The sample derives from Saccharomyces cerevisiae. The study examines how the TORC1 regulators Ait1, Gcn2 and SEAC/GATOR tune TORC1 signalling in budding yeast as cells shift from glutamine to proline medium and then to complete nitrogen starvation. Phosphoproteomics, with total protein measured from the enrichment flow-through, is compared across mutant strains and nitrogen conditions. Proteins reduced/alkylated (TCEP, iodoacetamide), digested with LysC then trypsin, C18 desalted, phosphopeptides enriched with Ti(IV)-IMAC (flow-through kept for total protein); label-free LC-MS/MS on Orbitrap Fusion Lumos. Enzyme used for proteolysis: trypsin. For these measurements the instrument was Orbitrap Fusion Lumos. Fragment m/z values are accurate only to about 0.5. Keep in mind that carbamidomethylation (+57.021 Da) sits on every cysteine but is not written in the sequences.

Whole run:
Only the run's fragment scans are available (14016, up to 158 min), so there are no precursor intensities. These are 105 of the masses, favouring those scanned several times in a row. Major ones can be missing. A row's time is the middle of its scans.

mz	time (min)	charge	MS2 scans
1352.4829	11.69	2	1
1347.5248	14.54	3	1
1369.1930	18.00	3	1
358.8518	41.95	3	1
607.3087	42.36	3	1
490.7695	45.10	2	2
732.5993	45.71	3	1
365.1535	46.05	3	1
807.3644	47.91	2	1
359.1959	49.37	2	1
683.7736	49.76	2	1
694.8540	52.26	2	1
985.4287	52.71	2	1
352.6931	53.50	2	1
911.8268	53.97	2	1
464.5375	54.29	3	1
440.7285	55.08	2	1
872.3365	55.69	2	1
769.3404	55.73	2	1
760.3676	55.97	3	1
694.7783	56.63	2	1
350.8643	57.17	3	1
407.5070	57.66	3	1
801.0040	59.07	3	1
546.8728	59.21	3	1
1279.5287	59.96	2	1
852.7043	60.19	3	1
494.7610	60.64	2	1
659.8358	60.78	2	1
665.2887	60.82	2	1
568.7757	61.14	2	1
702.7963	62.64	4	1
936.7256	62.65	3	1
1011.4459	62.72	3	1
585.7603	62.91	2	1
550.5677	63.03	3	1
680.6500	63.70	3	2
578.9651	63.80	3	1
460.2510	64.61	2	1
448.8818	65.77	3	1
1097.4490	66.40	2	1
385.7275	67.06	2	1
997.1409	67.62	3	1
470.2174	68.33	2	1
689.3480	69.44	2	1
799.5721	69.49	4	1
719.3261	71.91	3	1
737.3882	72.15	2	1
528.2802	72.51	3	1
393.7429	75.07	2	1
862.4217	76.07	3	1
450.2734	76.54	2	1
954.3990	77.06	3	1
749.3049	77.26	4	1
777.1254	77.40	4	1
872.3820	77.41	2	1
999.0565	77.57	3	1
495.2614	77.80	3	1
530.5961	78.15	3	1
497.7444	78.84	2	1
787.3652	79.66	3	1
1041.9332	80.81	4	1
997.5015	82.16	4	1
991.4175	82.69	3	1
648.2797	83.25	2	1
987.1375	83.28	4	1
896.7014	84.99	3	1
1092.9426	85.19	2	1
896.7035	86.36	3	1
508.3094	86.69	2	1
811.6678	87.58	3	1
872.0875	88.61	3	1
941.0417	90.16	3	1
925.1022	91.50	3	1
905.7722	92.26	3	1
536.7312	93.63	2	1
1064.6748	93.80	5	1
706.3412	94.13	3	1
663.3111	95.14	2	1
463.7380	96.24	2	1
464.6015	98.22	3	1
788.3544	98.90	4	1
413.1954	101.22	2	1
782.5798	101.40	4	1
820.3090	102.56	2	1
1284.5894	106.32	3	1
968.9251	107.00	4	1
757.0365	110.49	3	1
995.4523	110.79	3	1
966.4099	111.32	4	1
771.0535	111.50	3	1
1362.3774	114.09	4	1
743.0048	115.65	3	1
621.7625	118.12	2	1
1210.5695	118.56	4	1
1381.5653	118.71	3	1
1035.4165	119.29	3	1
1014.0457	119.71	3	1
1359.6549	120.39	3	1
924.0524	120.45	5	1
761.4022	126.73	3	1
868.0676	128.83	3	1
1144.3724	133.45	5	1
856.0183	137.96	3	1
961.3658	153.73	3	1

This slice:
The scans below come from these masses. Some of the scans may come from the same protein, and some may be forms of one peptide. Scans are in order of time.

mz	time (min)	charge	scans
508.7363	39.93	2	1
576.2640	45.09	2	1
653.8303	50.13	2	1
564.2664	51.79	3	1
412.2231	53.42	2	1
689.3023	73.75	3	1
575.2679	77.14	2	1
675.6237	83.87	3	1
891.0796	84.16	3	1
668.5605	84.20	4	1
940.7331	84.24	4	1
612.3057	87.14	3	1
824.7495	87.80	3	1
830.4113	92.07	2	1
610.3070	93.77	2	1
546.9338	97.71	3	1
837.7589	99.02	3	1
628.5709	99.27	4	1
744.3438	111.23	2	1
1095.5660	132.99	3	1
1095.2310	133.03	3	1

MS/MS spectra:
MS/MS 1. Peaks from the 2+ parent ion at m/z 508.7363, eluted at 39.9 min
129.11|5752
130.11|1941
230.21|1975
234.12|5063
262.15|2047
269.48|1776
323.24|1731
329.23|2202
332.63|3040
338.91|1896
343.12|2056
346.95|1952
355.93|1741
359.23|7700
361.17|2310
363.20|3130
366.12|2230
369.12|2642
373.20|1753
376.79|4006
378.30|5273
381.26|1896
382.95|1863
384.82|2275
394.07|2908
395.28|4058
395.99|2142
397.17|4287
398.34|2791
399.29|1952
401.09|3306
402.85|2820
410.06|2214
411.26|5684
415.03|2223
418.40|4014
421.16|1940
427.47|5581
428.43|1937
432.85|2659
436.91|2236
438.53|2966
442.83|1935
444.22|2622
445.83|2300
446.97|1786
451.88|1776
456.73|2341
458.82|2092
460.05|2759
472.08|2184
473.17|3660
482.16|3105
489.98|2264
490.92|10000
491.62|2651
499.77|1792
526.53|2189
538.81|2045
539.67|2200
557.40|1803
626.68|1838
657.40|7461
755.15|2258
Top hit: NFTKS(+79.97)PSR
P(correct): 0.80
Could also be: NFTKSPS(+79.97)R, 0.10; NFT(+79.97)KSPSR, 0.05
The peaks do not settle the modification site.
Protein: Actin cytoskeleton-regulatory complex protein SLA1 (SLA1, P32790)
Ion assignments (first sequence): y_3 +PSR (359.23), y_7++ (451.88), b_3 +NFT (363.20), a_2 (234.12), b_2 or y_2 (262.15), y_6++ or b_6++ (378.30), y_6-H3PO4 or b_6-H3PO4 (657.40), b_6 or y_6 (755.15), p-H3PO4++ (460.05), p-H2O++ (499.77)

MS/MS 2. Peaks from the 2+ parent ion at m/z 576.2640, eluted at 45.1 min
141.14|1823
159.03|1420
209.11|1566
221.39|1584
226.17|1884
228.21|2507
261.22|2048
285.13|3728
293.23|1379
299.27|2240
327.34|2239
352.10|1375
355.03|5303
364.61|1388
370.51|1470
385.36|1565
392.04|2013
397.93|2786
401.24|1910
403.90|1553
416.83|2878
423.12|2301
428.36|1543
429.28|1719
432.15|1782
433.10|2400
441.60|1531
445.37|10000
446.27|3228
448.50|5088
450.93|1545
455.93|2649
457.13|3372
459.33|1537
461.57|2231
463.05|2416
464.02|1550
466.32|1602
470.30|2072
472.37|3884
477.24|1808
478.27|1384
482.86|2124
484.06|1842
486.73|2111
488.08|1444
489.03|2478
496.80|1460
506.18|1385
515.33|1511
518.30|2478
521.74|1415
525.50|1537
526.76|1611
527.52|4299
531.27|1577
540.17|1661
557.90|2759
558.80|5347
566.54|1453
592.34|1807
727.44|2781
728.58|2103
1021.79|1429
Top hit: TGS(+79.97)VDTLHNK
P(correct): 0.80
Could also be: T(+79.97)GSVDTLHNK, 0.10; TGSVDT(+79.97)LHNK, 0.05
The peaks do not settle the modification site.
Protein: Mediator of RNA polymerase II transcription subunit 13 (SSN2, P38931)
Ion assignments (first sequence): y_2 +NK (261.22), y_6 (727.44), b_2 +TG (159.03), b_5 +S(+79.97)VD (540.17), y_8-H3PO4++ (448.50), b_2-H2O (141.14), b_3-H3PO4 (228.21), p-H3PO4++ (527.52)

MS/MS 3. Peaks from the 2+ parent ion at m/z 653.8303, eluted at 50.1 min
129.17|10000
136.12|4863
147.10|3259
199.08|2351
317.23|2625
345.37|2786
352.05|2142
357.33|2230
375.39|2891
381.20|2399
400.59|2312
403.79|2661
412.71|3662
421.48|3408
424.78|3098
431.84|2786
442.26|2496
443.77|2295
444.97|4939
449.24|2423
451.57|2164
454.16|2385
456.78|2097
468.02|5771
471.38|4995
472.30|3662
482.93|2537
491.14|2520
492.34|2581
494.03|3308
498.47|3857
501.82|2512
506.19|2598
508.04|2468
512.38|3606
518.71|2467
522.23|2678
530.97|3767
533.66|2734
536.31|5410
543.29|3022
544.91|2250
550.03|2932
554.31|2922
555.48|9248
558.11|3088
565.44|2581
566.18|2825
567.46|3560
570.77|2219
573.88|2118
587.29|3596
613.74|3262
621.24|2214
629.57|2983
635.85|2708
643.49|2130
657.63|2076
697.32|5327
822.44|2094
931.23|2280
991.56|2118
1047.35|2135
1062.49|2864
Top hit: KAAAS(+79.97)TPEPNLK
P(correct): 0.70
Could also be: KAAAST(+79.97)PEPNLK, 0.30
The peaks do not settle the modification site.
Protein: Actin cytoskeleton-regulatory complex protein SLA1 (SLA1, P32790)
Ion assignments (first sequence): y_1 +K (147.10), y_4 +PNL (471.38), y_6 +PE (697.32), y_9++ +AS(+79.97)T (518.71), y_10++ +A (554.31), b_10 (1047.35), y_1-H2O (129.17), y_4-NH3 (454.16), b_5-H2O (491.14), b_5-NH3 (492.34), b_6-H3PO4 (512.38), b_11-H3PO4 (1062.49)

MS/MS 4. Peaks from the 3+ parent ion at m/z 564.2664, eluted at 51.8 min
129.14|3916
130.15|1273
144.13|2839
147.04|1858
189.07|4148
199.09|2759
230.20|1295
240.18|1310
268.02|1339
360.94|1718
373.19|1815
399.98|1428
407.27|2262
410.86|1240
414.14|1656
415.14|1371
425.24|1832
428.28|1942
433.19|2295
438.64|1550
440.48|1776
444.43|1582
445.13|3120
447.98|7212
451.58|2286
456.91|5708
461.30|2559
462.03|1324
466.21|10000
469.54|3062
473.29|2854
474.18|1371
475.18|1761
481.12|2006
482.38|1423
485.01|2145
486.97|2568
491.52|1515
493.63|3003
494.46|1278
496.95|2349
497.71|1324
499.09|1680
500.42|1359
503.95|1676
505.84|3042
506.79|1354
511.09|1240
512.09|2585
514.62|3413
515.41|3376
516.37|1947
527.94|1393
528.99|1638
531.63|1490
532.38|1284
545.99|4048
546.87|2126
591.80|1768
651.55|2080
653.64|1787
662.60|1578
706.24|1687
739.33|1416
Top hit: DTSSGGVTHANEQLM(+15.99)K
P(correct): 0.35
Protein: Sulfite reductase [NADPH] subunit beta (MET5, P47169), if the peptide is right
Ion assignments: y_1 +K (147.04), y_3 +LM(+15.99) (407.27), y_8++ (493.63), b_5 (447.98), b_11++ (514.62), y_1-H2O (129.14), b_2-H2O (199.09), a_2 (189.07)

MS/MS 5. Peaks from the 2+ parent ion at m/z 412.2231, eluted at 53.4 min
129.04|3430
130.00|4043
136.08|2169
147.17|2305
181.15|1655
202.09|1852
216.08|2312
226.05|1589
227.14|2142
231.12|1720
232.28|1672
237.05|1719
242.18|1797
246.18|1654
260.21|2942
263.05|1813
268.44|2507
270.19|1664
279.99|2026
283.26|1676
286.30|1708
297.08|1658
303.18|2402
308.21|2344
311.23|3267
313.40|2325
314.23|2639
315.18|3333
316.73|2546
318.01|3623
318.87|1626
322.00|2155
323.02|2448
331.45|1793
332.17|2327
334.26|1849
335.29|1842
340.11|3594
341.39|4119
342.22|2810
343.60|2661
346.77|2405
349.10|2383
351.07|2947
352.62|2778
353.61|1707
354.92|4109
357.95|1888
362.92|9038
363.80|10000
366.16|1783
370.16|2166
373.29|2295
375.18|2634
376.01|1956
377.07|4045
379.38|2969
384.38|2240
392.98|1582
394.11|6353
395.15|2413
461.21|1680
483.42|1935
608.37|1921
Top hit: no peptide assigned

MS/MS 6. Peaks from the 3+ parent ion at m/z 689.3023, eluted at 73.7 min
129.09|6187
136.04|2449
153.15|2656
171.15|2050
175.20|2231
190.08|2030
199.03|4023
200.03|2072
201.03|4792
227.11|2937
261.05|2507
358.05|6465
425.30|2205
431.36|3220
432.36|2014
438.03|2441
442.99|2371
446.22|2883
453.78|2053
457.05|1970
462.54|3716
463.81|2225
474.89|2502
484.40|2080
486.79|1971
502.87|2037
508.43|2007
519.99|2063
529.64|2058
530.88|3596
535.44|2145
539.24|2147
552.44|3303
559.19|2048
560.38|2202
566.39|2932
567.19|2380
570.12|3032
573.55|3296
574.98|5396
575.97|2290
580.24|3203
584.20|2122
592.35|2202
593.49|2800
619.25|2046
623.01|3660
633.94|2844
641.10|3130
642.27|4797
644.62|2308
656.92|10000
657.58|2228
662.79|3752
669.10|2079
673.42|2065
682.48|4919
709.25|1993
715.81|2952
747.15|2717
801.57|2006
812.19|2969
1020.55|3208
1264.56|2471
Top hit: ESEPMEVDEDDSKIEADK
P(correct): 0.90
Protein: Heat shock protein STI1 (STI1, P15705)
Ion assignments: y_4 (462.54), y_9 (1020.55), y_11 +DE (1264.56), y_13++ +EV (747.15), y_1-H2O (129.09), b_2-H2O (199.03), b_4-H2O (425.30), b_12-H2O++ or y_12-H2O++ (673.42), y_12++ or b_12++ (682.48)

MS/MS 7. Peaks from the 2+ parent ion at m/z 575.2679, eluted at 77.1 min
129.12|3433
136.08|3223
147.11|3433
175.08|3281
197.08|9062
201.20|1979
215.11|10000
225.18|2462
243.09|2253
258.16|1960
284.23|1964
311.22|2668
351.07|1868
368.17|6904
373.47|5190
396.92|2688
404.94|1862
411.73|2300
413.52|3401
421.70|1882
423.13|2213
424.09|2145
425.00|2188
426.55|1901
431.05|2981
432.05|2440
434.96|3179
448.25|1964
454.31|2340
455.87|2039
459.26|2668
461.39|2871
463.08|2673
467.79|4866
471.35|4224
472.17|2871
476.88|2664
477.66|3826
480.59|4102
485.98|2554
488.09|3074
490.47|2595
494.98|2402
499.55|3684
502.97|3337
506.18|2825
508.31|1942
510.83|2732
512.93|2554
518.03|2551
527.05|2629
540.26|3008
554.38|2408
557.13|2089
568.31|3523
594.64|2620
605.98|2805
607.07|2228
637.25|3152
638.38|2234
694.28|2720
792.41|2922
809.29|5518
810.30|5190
Top hit: EIDGPS(+79.97)PNIK
P(correct): 0.99
Protein: M-phase inducer phosphatase (MIH1, P23748)
Ion assignments: y_1 +K (147.11), y_4 +PNI (471.35), y_6++ +PS(+79.97) (368.17), y_9++ +IDG (510.83), b_2 +EI (243.09), y_1-H2O (129.12), y_5-H3PO4 (540.26), y_6-H3PO4 (637.25), y_7-H3PO4 (694.28), b_2-H2O (225.18), a_2 (215.11), y_4-NH3 or y_8++ (454.31), y_7 or b_8-H3PO4 (792.41)

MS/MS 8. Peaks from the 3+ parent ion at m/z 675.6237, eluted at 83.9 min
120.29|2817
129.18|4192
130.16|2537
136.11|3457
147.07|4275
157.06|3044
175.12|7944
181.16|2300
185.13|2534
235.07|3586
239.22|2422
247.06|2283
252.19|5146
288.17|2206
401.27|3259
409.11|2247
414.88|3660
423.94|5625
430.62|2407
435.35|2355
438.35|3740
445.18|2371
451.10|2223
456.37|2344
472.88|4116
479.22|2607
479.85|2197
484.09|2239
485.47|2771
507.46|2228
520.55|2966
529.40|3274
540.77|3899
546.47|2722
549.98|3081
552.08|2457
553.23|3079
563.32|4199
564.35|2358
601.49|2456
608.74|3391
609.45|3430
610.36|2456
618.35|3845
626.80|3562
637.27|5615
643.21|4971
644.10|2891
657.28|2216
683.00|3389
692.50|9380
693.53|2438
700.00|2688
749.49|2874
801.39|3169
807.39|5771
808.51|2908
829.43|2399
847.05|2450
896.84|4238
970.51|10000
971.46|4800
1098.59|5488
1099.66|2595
Top hit: S(+79.97)DTDKYHQYDEQFIR
P(correct): 0.85
Could also be: SDT(+79.97)DKYHQYDEQFIR, 0.15
The peaks do not settle the modification site.
Protein: tRNA threonylcarbamoyladenosine dehydratase 2 (TCD2, P36101)
Ion assignments (first sequence): y_1 +R (175.12), y_2 +I (288.17), y_3 +F (435.35), y_4 +Q (563.32), y_5 +E (692.50), y_6 +D (807.39), y_7 +Y (970.51), y_8 +Q (1098.59), y_8++ (549.98), y_10++ +YH (700.00), b_10+++ (445.18), y_1-H2O (157.06), b_2-H3PO4 (185.13), b_7-H3PO4 (829.43), b_8-H3PO4++ (479.22), b_11-H3PO4++ (683.00), y_9++ or b_10-H3PO4++ (618.35), p-H3PO4+++ (643.21), imm(Y) (136.11), y_5 isotope (693.53), y_6 isotope (808.51), y_7 isotope (971.46), y_8 isotope (1099.66)

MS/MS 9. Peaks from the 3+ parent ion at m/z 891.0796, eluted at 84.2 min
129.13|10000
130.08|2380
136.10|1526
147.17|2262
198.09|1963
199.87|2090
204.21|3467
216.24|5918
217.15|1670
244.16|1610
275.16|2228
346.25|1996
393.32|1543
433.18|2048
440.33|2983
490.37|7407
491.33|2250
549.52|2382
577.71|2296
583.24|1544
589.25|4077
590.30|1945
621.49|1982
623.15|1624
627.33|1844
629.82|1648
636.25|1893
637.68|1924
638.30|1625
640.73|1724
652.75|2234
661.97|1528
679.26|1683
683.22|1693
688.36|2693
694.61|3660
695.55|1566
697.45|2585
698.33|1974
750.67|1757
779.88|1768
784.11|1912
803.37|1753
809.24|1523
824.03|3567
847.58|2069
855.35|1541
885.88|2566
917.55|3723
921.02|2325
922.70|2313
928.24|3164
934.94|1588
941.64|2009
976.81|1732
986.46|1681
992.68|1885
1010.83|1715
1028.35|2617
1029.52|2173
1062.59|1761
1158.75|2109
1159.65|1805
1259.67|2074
Top hit: SKSNANAS(+79.97)WKDDELQNDVVGSAAGK
P(correct): 0.45
Could also be: SKS(+79.97)NANASWKDDELQNDVVGSAAGK, 0.45; S(+79.97)KSNANASWKDDELQNDVVGSAAGK, 0.05
The peaks do not settle the modification site.
Protein: Actin cytoskeleton-regulatory complex protein SLA1 (SLA1, P32790)
Ion assignments (first sequence): y_1 +K (147.17), y_2 +G (204.21), y_3 +A (275.16), y_4 +A (346.25), y_5 +S (433.18), y_6 +G (490.37), y_7 +V (589.25), y_8 +V (688.36), y_9 +D (803.37), y_10 +N (917.55), y_12 +LQ (1158.75), b_2 +SK (216.24), b_16++ (934.94), b_17++ +D (992.68), y_1-H2O (129.13), y_6 isotope (491.33), y_7 isotope (590.30), y_12 isotope (1159.65)

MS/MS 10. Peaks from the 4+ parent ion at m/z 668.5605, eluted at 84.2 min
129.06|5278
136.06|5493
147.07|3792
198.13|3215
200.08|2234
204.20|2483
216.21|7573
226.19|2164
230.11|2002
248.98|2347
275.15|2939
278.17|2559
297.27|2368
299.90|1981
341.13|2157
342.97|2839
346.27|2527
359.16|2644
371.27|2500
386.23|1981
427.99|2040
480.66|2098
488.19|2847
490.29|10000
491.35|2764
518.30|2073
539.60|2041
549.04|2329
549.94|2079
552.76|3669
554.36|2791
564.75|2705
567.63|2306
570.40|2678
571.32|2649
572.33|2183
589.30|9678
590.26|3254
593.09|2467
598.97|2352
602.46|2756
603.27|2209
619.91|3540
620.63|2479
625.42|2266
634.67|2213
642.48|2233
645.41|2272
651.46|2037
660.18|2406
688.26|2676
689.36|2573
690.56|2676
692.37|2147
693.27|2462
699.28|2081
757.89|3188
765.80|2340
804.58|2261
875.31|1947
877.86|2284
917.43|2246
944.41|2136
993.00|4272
Top hit: SKSNANAS(+79.97)WKDDELQNDVVGSAAGK
P(correct): 0.80
Could also be: SKS(+79.97)NANASWKDDELQNDVVGSAAGK, 0.10; S(+79.97)KSNANASWKDDELQNDVVGSAAGK, 0.10
The peaks do not settle the modification site.
Protein: Actin cytoskeleton-regulatory complex protein SLA1 (SLA1, P32790)
Ion assignments (first sequence): y_1 +K (147.07), y_2 +G (204.20), y_3 +A (275.15), y_4 +A (346.27), y_6 +GS (490.29), y_7 +V (589.30), y_8 +V (688.26), y_10 +ND (917.43), b_2 +SK (216.21), b_5 +SNA (488.19), b_15++ (877.86), y_1-H2O (129.06), b_2-H2O (198.13), y_6 isotope (491.35), y_7 isotope (590.26)

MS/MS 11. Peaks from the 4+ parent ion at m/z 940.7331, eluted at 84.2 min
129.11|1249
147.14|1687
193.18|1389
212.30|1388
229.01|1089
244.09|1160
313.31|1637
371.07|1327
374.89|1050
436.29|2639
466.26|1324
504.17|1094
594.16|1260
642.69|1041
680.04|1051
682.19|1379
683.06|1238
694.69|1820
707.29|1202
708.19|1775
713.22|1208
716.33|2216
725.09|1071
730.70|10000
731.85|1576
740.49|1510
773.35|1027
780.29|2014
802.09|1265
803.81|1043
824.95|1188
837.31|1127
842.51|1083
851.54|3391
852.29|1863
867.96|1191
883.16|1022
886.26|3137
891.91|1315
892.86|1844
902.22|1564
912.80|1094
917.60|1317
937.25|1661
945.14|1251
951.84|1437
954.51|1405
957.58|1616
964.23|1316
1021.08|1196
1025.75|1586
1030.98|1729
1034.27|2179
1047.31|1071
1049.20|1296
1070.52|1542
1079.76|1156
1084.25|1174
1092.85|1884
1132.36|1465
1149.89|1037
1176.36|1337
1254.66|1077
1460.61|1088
Top hit: ELPPIKPPRPTSTTSVPNTTSVPPAESSNNNNSSNK
P(correct): 0.90
Protein: Actin cytoskeleton-regulatory complex protein SLA1 (SLA1, P32790)
Ion assignments: y_1 +K (147.14), y_14++ (730.70), y_21++ (1079.76), b_13++ (708.19), b_15++ +TS (802.09), b_16++ +V (851.54), y_1-H2O (129.11), y_2-NH3 (244.09), b_20-H2O++ (1049.20)

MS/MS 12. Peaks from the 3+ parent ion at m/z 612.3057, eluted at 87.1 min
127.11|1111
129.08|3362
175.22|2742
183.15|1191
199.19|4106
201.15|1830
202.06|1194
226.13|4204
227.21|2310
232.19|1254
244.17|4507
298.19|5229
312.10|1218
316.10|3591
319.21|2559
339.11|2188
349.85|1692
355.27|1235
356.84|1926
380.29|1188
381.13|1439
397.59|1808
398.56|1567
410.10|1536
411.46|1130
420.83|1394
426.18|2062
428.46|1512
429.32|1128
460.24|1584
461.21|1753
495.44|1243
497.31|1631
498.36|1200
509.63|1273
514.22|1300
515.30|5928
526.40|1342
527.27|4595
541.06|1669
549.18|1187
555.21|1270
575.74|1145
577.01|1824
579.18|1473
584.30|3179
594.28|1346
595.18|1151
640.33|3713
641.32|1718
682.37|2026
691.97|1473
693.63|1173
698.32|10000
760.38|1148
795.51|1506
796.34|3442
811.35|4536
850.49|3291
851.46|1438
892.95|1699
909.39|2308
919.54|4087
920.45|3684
Top hit: ENLAFDKS(+79.97)PLLTNHR
P(correct): 0.99
Protein: M-phase inducer phosphatase (MIH1, P23748)
Ion assignments: y_1 +R (175.22), y_2 +H (312.10), y_3 +N (426.18), y_4 +T (527.27), y_5 +L (640.33), y_7 +PL (850.49), y_13++ (796.34), b_2 +EN (244.17), y_8-H3PO4++ (460.24), b_4-H2O or b_7++ (410.10), y_5 isotope (641.32), y_7 isotope (851.46)

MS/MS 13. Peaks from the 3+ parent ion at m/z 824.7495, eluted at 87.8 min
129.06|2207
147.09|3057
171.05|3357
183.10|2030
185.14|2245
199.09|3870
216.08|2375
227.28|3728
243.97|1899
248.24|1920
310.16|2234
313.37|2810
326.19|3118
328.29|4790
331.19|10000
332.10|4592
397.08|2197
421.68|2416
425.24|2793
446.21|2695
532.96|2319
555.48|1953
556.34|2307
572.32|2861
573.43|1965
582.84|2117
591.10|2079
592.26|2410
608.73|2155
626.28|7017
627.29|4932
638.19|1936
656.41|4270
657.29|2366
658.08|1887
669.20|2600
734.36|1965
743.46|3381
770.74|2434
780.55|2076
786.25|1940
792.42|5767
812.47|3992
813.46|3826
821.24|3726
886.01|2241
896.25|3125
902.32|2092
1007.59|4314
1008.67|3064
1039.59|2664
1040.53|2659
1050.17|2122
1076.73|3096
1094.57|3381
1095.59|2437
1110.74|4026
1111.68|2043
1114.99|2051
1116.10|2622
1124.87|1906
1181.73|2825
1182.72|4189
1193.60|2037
Top hit: YRTEALSGESVAAES(+79.97)IRPNLTK
P(correct): 0.65
Could also be: YRTEALSGESVAAESIRPNLT(+79.97)K, 0.30
The peaks do not settle the modification site.
Protein: Cell division control protein 11 (CDC11, P32458)
Ion assignments (first sequence): y_1 +K (147.09), y_2 +T (248.24), y_5 +PNL (572.32), b_6 (734.36), b_10 (1094.57), b_11 +V (1193.60), y_1-H2O (129.06), y_9-H3PO4 (1039.59), y_10-H3PO4 (1110.74), y_11-H3PO4 (1181.73), b_17-H3PO4++ (902.32), b_7 or y_16-H3PO4++ (821.24), b_9 or b_19-H3PO4++ (1007.59), p-H3PO4+++ (792.42), b_10 isotope (1095.59), y_10-H3PO4 isotope (1111.68)

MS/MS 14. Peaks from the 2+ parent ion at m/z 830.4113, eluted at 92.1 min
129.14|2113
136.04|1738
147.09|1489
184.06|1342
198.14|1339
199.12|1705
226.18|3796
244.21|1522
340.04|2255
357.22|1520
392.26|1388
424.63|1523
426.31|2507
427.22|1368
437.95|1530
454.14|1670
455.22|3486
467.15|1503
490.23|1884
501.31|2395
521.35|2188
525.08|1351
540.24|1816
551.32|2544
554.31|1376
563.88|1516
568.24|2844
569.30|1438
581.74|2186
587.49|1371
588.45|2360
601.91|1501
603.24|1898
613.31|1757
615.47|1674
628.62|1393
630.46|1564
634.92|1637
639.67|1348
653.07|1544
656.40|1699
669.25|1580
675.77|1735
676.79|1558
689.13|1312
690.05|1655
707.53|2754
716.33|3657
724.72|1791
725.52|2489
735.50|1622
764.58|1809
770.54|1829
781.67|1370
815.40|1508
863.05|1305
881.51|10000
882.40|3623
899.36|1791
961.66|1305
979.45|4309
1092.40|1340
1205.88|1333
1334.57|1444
Top hit: IPQNDIPQTES(+79.97)PLK
P(correct): 0.95
Protein: Mediator of RNA polymerase II transcription subunit 13 (SSN2, P38931)
Ion assignments: y_1 +K (147.09), y_3 +PL (357.22), y_7 (882.40), y_8 +P (979.45), y_8++ (490.23), y_9 +I (1092.40), y_12++ +QND (725.52), b_5 (568.24), y_1-H2O (129.14), y_4-H3PO4 (426.31), y_6-H3PO4 (656.40), y_8-H3PO4 (881.51), y_12-H2O++ (716.33), b_5-NH3 (551.32), a_5 (540.24), p-H3PO4++ (781.67), b_5 isotope (569.30)

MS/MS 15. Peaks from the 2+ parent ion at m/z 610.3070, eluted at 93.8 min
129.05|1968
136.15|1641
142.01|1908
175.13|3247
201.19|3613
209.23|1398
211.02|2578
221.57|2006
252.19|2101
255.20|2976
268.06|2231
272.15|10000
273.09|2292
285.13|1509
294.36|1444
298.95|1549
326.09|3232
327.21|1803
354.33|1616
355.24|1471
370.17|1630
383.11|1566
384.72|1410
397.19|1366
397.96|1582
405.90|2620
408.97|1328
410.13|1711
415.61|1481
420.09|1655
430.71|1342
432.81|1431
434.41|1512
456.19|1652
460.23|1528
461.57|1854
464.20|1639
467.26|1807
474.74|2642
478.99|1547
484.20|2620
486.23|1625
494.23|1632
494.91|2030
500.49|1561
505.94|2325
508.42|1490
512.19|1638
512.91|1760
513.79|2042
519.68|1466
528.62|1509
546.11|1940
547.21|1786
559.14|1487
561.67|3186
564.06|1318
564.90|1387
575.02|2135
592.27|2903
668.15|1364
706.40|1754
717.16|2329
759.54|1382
Top hit: EVDGIFTADPR
P(correct): 0.85
Protein: Aspartokinase (HOM3, P10869)
Ion assignments: y_1 +R (175.13), y_2 +P (272.15), y_5 +TAD (559.14), y_6 +F (706.40), b_2-H2O (211.02), b_3-H2O (326.09), b_4-H2O (383.11), a_2 (201.19)

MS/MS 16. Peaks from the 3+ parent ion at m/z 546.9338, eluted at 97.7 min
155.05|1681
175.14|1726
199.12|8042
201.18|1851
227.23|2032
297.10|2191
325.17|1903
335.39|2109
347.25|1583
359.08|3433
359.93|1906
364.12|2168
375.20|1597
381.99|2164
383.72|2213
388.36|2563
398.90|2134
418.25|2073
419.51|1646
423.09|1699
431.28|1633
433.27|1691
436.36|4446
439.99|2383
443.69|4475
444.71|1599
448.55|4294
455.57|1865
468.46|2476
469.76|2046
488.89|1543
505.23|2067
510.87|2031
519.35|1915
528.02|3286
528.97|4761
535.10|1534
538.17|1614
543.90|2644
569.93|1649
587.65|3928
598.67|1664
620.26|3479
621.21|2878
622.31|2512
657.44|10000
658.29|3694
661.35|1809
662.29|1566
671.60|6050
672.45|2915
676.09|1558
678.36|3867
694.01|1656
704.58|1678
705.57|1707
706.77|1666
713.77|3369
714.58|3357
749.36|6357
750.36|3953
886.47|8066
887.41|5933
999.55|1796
Top hit: ILS(+79.97)ASSIHENFPSR as its M+1 isotope
P(correct): 0.90
Could also be: ILSAS(+79.97)SIHENFPSR as its M+1 isotope, 0.05
The peaks do not settle the modification site.
Protein: Protein NSG2 (NSG2, P53898)
Ion assignments (first sequence): y_1 +R (175.14), y_3 +PS (359.08), y_5 +NF (620.26), y_6 +E (749.36), y_6++ (375.20), y_7 +H (886.47), y_7++ (443.69), y_8 +I (999.55), y_9++ +S (543.90), y_10++ +S (587.65), b_2 +IL (227.23), y_12-H3PO4++ (657.44), b_8-H2O++ (436.36), a_2 (199.12), y_6 isotope (750.36)

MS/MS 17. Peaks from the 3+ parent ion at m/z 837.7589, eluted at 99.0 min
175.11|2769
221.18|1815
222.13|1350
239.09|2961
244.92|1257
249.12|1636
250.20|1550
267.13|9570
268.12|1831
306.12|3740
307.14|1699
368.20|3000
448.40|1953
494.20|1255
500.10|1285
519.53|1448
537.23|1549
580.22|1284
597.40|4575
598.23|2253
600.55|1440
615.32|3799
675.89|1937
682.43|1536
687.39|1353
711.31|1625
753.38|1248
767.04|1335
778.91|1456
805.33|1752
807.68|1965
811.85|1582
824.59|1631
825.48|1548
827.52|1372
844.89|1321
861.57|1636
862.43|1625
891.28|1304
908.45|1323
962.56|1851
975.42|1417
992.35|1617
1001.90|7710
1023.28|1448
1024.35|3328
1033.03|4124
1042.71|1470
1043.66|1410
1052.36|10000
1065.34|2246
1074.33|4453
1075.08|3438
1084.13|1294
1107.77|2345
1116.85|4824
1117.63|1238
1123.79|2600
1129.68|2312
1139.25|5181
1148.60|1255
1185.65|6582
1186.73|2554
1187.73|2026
Top hit: HETPLNIRPTS(+79.97)PYTLNPPVER
P(correct): 0.90
Could also be: HETPLNIRPT(+79.97)SPYTLNPPVER, 0.05
The peaks do not settle the modification site.
Protein: GTP cyclohydrolase 1 (FOL2, P51601)
Ion assignments (first sequence): y_1 +R (175.11), y_5 (597.40), y_6 +N (711.31), y_7 +L (824.59), y_10 +PYT (1185.65), y_17++ (1024.35), b_2 +HE (267.13), b_3 +T (368.20), y_13-H2O++ (767.04), y_15-H3PO4++ (861.57), y_19-H3PO4++ (1074.33), b_2-H2O (249.12), b_11-H3PO4++ (615.32), a_2 (239.09), b_14++ or y_14-H2O++ (844.89), y_5 isotope (598.23), y_10 isotope (1186.73)

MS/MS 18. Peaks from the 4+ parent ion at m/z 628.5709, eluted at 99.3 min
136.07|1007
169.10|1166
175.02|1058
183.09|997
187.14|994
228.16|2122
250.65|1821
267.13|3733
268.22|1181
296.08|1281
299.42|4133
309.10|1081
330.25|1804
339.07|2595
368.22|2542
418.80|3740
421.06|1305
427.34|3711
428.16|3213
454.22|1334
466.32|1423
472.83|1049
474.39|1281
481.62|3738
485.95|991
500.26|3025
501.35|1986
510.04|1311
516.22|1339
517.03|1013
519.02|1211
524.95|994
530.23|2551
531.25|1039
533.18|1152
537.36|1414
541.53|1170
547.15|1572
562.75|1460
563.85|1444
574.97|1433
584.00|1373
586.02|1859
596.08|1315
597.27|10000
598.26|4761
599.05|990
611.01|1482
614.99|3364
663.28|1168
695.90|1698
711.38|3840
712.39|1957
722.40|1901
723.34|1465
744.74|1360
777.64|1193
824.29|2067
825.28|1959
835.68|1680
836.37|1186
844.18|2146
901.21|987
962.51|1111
The same neutral mass as scan 17, in a different charge state and at about the same time. Shared peaks include that scan's b_2, b_3, y_1, y_5 and y_6.
Top hit: HETPLNIRPTS(+79.97)PYTLNPPVER
P(correct): 0.55
Could also be: HET(+79.97)PLNIRPTSPYTLNPPVER, 0.25; HETPLNIRPT(+79.97)SPYTLNPPVER, 0.15
The peaks do not settle the modification site.
Protein: GTP cyclohydrolase 1 (FOL2, P51601)
Ion assignments (first sequence): y_1 +R (175.02), y_4 +PVE (500.26), y_4++ (250.65), y_5 +P (597.27), y_5++ (299.42), y_6 +N (711.38), b_2 +HE (267.13), b_3 +T (368.22), b_8++ (481.62), b_15++ (901.21), b_11-H3PO4++ (614.99), imm(Y) (136.07), y_5 isotope (598.26)

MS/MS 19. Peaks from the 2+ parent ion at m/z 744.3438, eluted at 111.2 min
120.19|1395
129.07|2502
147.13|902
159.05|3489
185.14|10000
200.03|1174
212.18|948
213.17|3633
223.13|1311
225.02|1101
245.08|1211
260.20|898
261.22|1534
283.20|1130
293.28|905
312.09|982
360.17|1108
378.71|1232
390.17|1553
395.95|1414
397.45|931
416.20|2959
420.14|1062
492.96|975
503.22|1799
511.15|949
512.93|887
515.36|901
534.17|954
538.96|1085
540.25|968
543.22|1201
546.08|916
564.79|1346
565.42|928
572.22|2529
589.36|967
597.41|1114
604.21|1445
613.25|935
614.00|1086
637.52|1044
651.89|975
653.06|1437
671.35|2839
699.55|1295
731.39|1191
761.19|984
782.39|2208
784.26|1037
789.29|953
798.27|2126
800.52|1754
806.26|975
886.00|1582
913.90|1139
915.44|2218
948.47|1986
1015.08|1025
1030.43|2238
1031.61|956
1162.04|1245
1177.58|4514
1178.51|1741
Top hit: IVFDDEVS(+79.97)IENK
P(correct): 0.99
Protein: DNA-directed RNA polymerase I subunit RPA43 (RPA43, P46669)
Ion assignments: y_1 +K (147.13), y_2 +N (261.22), y_3 +E (390.17), y_4 +I (503.22), y_9++ (564.79), b_2 +IV (213.17), b_3 +F (360.17), y_1-H2O (129.07), y_6-H3PO4 (671.35), y_8-H3PO4 (915.44), y_9-H3PO4 (1030.43), y_10-H3PO4 (1177.58), a_2 (185.14), b_5-H2O or y_5-H3PO4 (572.22), y_7-H3PO4 or b_7-H2O (800.52), imm(F) (120.19), y_9-H3PO4 isotope (1031.61), y_10-H3PO4 isotope (1178.51)

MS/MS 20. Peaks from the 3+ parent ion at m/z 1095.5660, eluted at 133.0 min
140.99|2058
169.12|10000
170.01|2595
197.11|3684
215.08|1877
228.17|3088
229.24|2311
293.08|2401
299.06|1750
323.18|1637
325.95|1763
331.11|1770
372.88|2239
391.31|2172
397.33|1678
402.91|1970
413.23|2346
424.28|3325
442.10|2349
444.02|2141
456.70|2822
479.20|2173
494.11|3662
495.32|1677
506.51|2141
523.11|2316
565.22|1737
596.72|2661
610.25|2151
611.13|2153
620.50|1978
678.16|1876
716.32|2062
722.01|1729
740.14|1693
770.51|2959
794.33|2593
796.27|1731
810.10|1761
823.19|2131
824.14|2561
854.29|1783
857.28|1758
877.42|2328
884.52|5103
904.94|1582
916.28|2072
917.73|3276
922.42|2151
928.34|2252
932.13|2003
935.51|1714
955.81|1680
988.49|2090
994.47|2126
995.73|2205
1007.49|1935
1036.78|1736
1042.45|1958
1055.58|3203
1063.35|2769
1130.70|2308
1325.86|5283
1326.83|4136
Top hit: DLEPVKTGGTT(+79.97)VPAAPVSSAPVSSAPAPLDPFK as its M+1 isotope
P(correct): 0.30
Could also be: DLEPVKT(+79.97)GGTTVPAAPVSSAPVSSAPAPLDPFK as its M+1 isotope, 0.15; DLEPVKTGGT(+79.97)TVPAAPVSSAPVSSAPAPLDPFK as its M+1 isotope, 0.15; DLEPVKTGGTTVPAAPVSS(+79.97)APVSSAPAPLDPFK as its M+1 isotope, 0.10
The peaks do not settle the modification site.
Protein: Actin cytoskeleton-regulatory complex protein SLA1 (SLA1, P32790), if the peptide is right
Ion assignments (first sequence): y_3 +PFK (391.31), y_4 +D (506.51), y_6 +PL (716.32), y_8 +PA (884.52), y_10 +SA (1042.45), y_13 +PVS (1325.86), b_4++ (228.17), y_7-NH3 (770.51), b_19-H2O++ (935.51), y_13 isotope (1326.83)

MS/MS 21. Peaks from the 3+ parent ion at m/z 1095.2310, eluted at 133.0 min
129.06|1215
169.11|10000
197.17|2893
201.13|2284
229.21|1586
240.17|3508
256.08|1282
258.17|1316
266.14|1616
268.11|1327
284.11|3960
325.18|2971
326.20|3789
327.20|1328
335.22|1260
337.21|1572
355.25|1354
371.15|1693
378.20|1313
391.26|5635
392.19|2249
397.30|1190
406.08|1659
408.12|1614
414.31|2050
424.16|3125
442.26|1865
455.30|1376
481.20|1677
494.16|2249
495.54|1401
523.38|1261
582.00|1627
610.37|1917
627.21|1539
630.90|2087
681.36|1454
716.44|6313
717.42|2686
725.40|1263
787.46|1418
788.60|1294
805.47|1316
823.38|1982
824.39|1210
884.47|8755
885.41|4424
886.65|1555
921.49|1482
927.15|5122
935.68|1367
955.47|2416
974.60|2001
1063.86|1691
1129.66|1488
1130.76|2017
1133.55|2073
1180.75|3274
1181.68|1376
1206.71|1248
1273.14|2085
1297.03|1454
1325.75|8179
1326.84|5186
Top hit: DLEPVKTGGTT(+79.97)VPAAPVSSAPVSSAPAPLDPFK
P(correct): 0.30
Could also be: DLEPVKTGGT(+79.97)TVPAAPVSSAPVSSAPAPLDPFK, 0.15; DLEPVKTGGTTVPAAPVSS(+79.97)APVSSAPAPLDPFK, 0.15; DLEPVKTGGTTVPAAPVS(+79.97)SAPVSSAPAPLDPFK, 0.15
The peaks do not settle the modification site.
Protein: Actin cytoskeleton-regulatory complex protein SLA1 (SLA1, P32790), if the peptide is right
Ion assignments (first sequence): y_3 +PFK (391.26), y_6 +PLD (716.44), y_7 +A (787.46), y_8 +P (884.47), y_9 +A (955.47), y_11 +SS (1129.66), y_13 +PV (1325.75), b_2 +DL (229.21), b_4 +EP (455.30), b_19-H2O++ (935.68), a_2 (201.13), y_6 isotope (717.42), y_8 isotope (885.41), y_13 isotope (1326.84)

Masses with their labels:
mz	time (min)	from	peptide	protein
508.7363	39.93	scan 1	NFTKS(+79.97)PSR (site uncertain)	SLA1
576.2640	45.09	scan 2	TGS(+79.97)VDTLHNK (site uncertain)	SSN2
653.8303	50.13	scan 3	KAAAS(+79.97)TPEPNLK (site uncertain)	SLA1
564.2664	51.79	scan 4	DTSSGGVTHANEQLM(+15.99)K (only a guess)	MET5, if the peptide is right
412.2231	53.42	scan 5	unassigned	-
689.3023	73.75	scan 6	ESEPMEVDEDDSKIEADK	STI1
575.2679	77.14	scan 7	EIDGPS(+79.97)PNIK	MIH1
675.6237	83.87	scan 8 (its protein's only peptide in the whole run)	S(+79.97)DTDKYHQYDEQFIR (site uncertain)	TCD2 (rests on one peptide)
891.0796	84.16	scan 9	SKSNANAS(+79.97)WKDDELQNDVVGSAAGK (site uncertain)	SLA1
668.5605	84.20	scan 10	SKSNANAS(+79.97)WKDDELQNDVVGSAAGK (site uncertain)	SLA1
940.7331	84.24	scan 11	ELPPIKPPRPTSTTSVPNTTSVPPAESSNNNNSSNK	SLA1
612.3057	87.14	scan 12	ENLAFDKS(+79.97)PLLTNHR	MIH1
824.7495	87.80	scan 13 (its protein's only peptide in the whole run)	YRTEALSGESVAAES(+79.97)IRPNLTK (site uncertain)	CDC11 (rests on one peptide)
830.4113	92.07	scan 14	IPQNDIPQTES(+79.97)PLK	SSN2
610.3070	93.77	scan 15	EVDGIFTADPR	HOM3
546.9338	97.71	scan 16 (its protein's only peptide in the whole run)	ILS(+79.97)ASSIHENFPSR as its M+1 isotope (site uncertain)	NSG2 (rests on one peptide)
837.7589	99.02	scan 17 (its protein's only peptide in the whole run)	HETPLNIRPTS(+79.97)PYTLNPPVER (site uncertain)	FOL2 (rests on one peptide)
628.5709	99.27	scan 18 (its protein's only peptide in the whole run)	HETPLNIRPTS(+79.97)PYTLNPPVER (site uncertain)	FOL2 (rests on one peptide)
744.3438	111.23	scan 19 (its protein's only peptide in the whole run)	IVFDDEVS(+79.97)IENK	RPA43 (rests on one peptide)
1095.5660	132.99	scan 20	DLEPVKTGGTT(+79.97)VPAAPVSSAPVSSAPAPLDPFK as its M+1 isotope (only a guess)	SLA1, if the peptide is right
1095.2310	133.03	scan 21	DLEPVKTGGTT(+79.97)VPAAPVSSAPVSSAPAPLDPFK (only a guess)	SLA1, if the peptide is right

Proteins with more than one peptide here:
- Scans 1, 3, 9, 10 and 11: 4 peptides of Actin cytoskeleton-regulatory complex protein SLA1 (SLA1, P32790). These scans cover residues 433-440, 447-471, 619-654 and 813-824 of its 1244 residues. Scans 20 and 21 may belong here too.
- Scans 2 and 14: 2 peptides of Mediator of RNA polymerase II transcription subunit 13 (SSN2, P38931). These scans cover residues 448-457 and 738-751 of its 1420 residues.
- Scans 7 and 12: 2 peptides of M-phase inducer phosphatase (MIH1, P23748). These scans cover residues 60-74 and 77-86 of its 554 residues.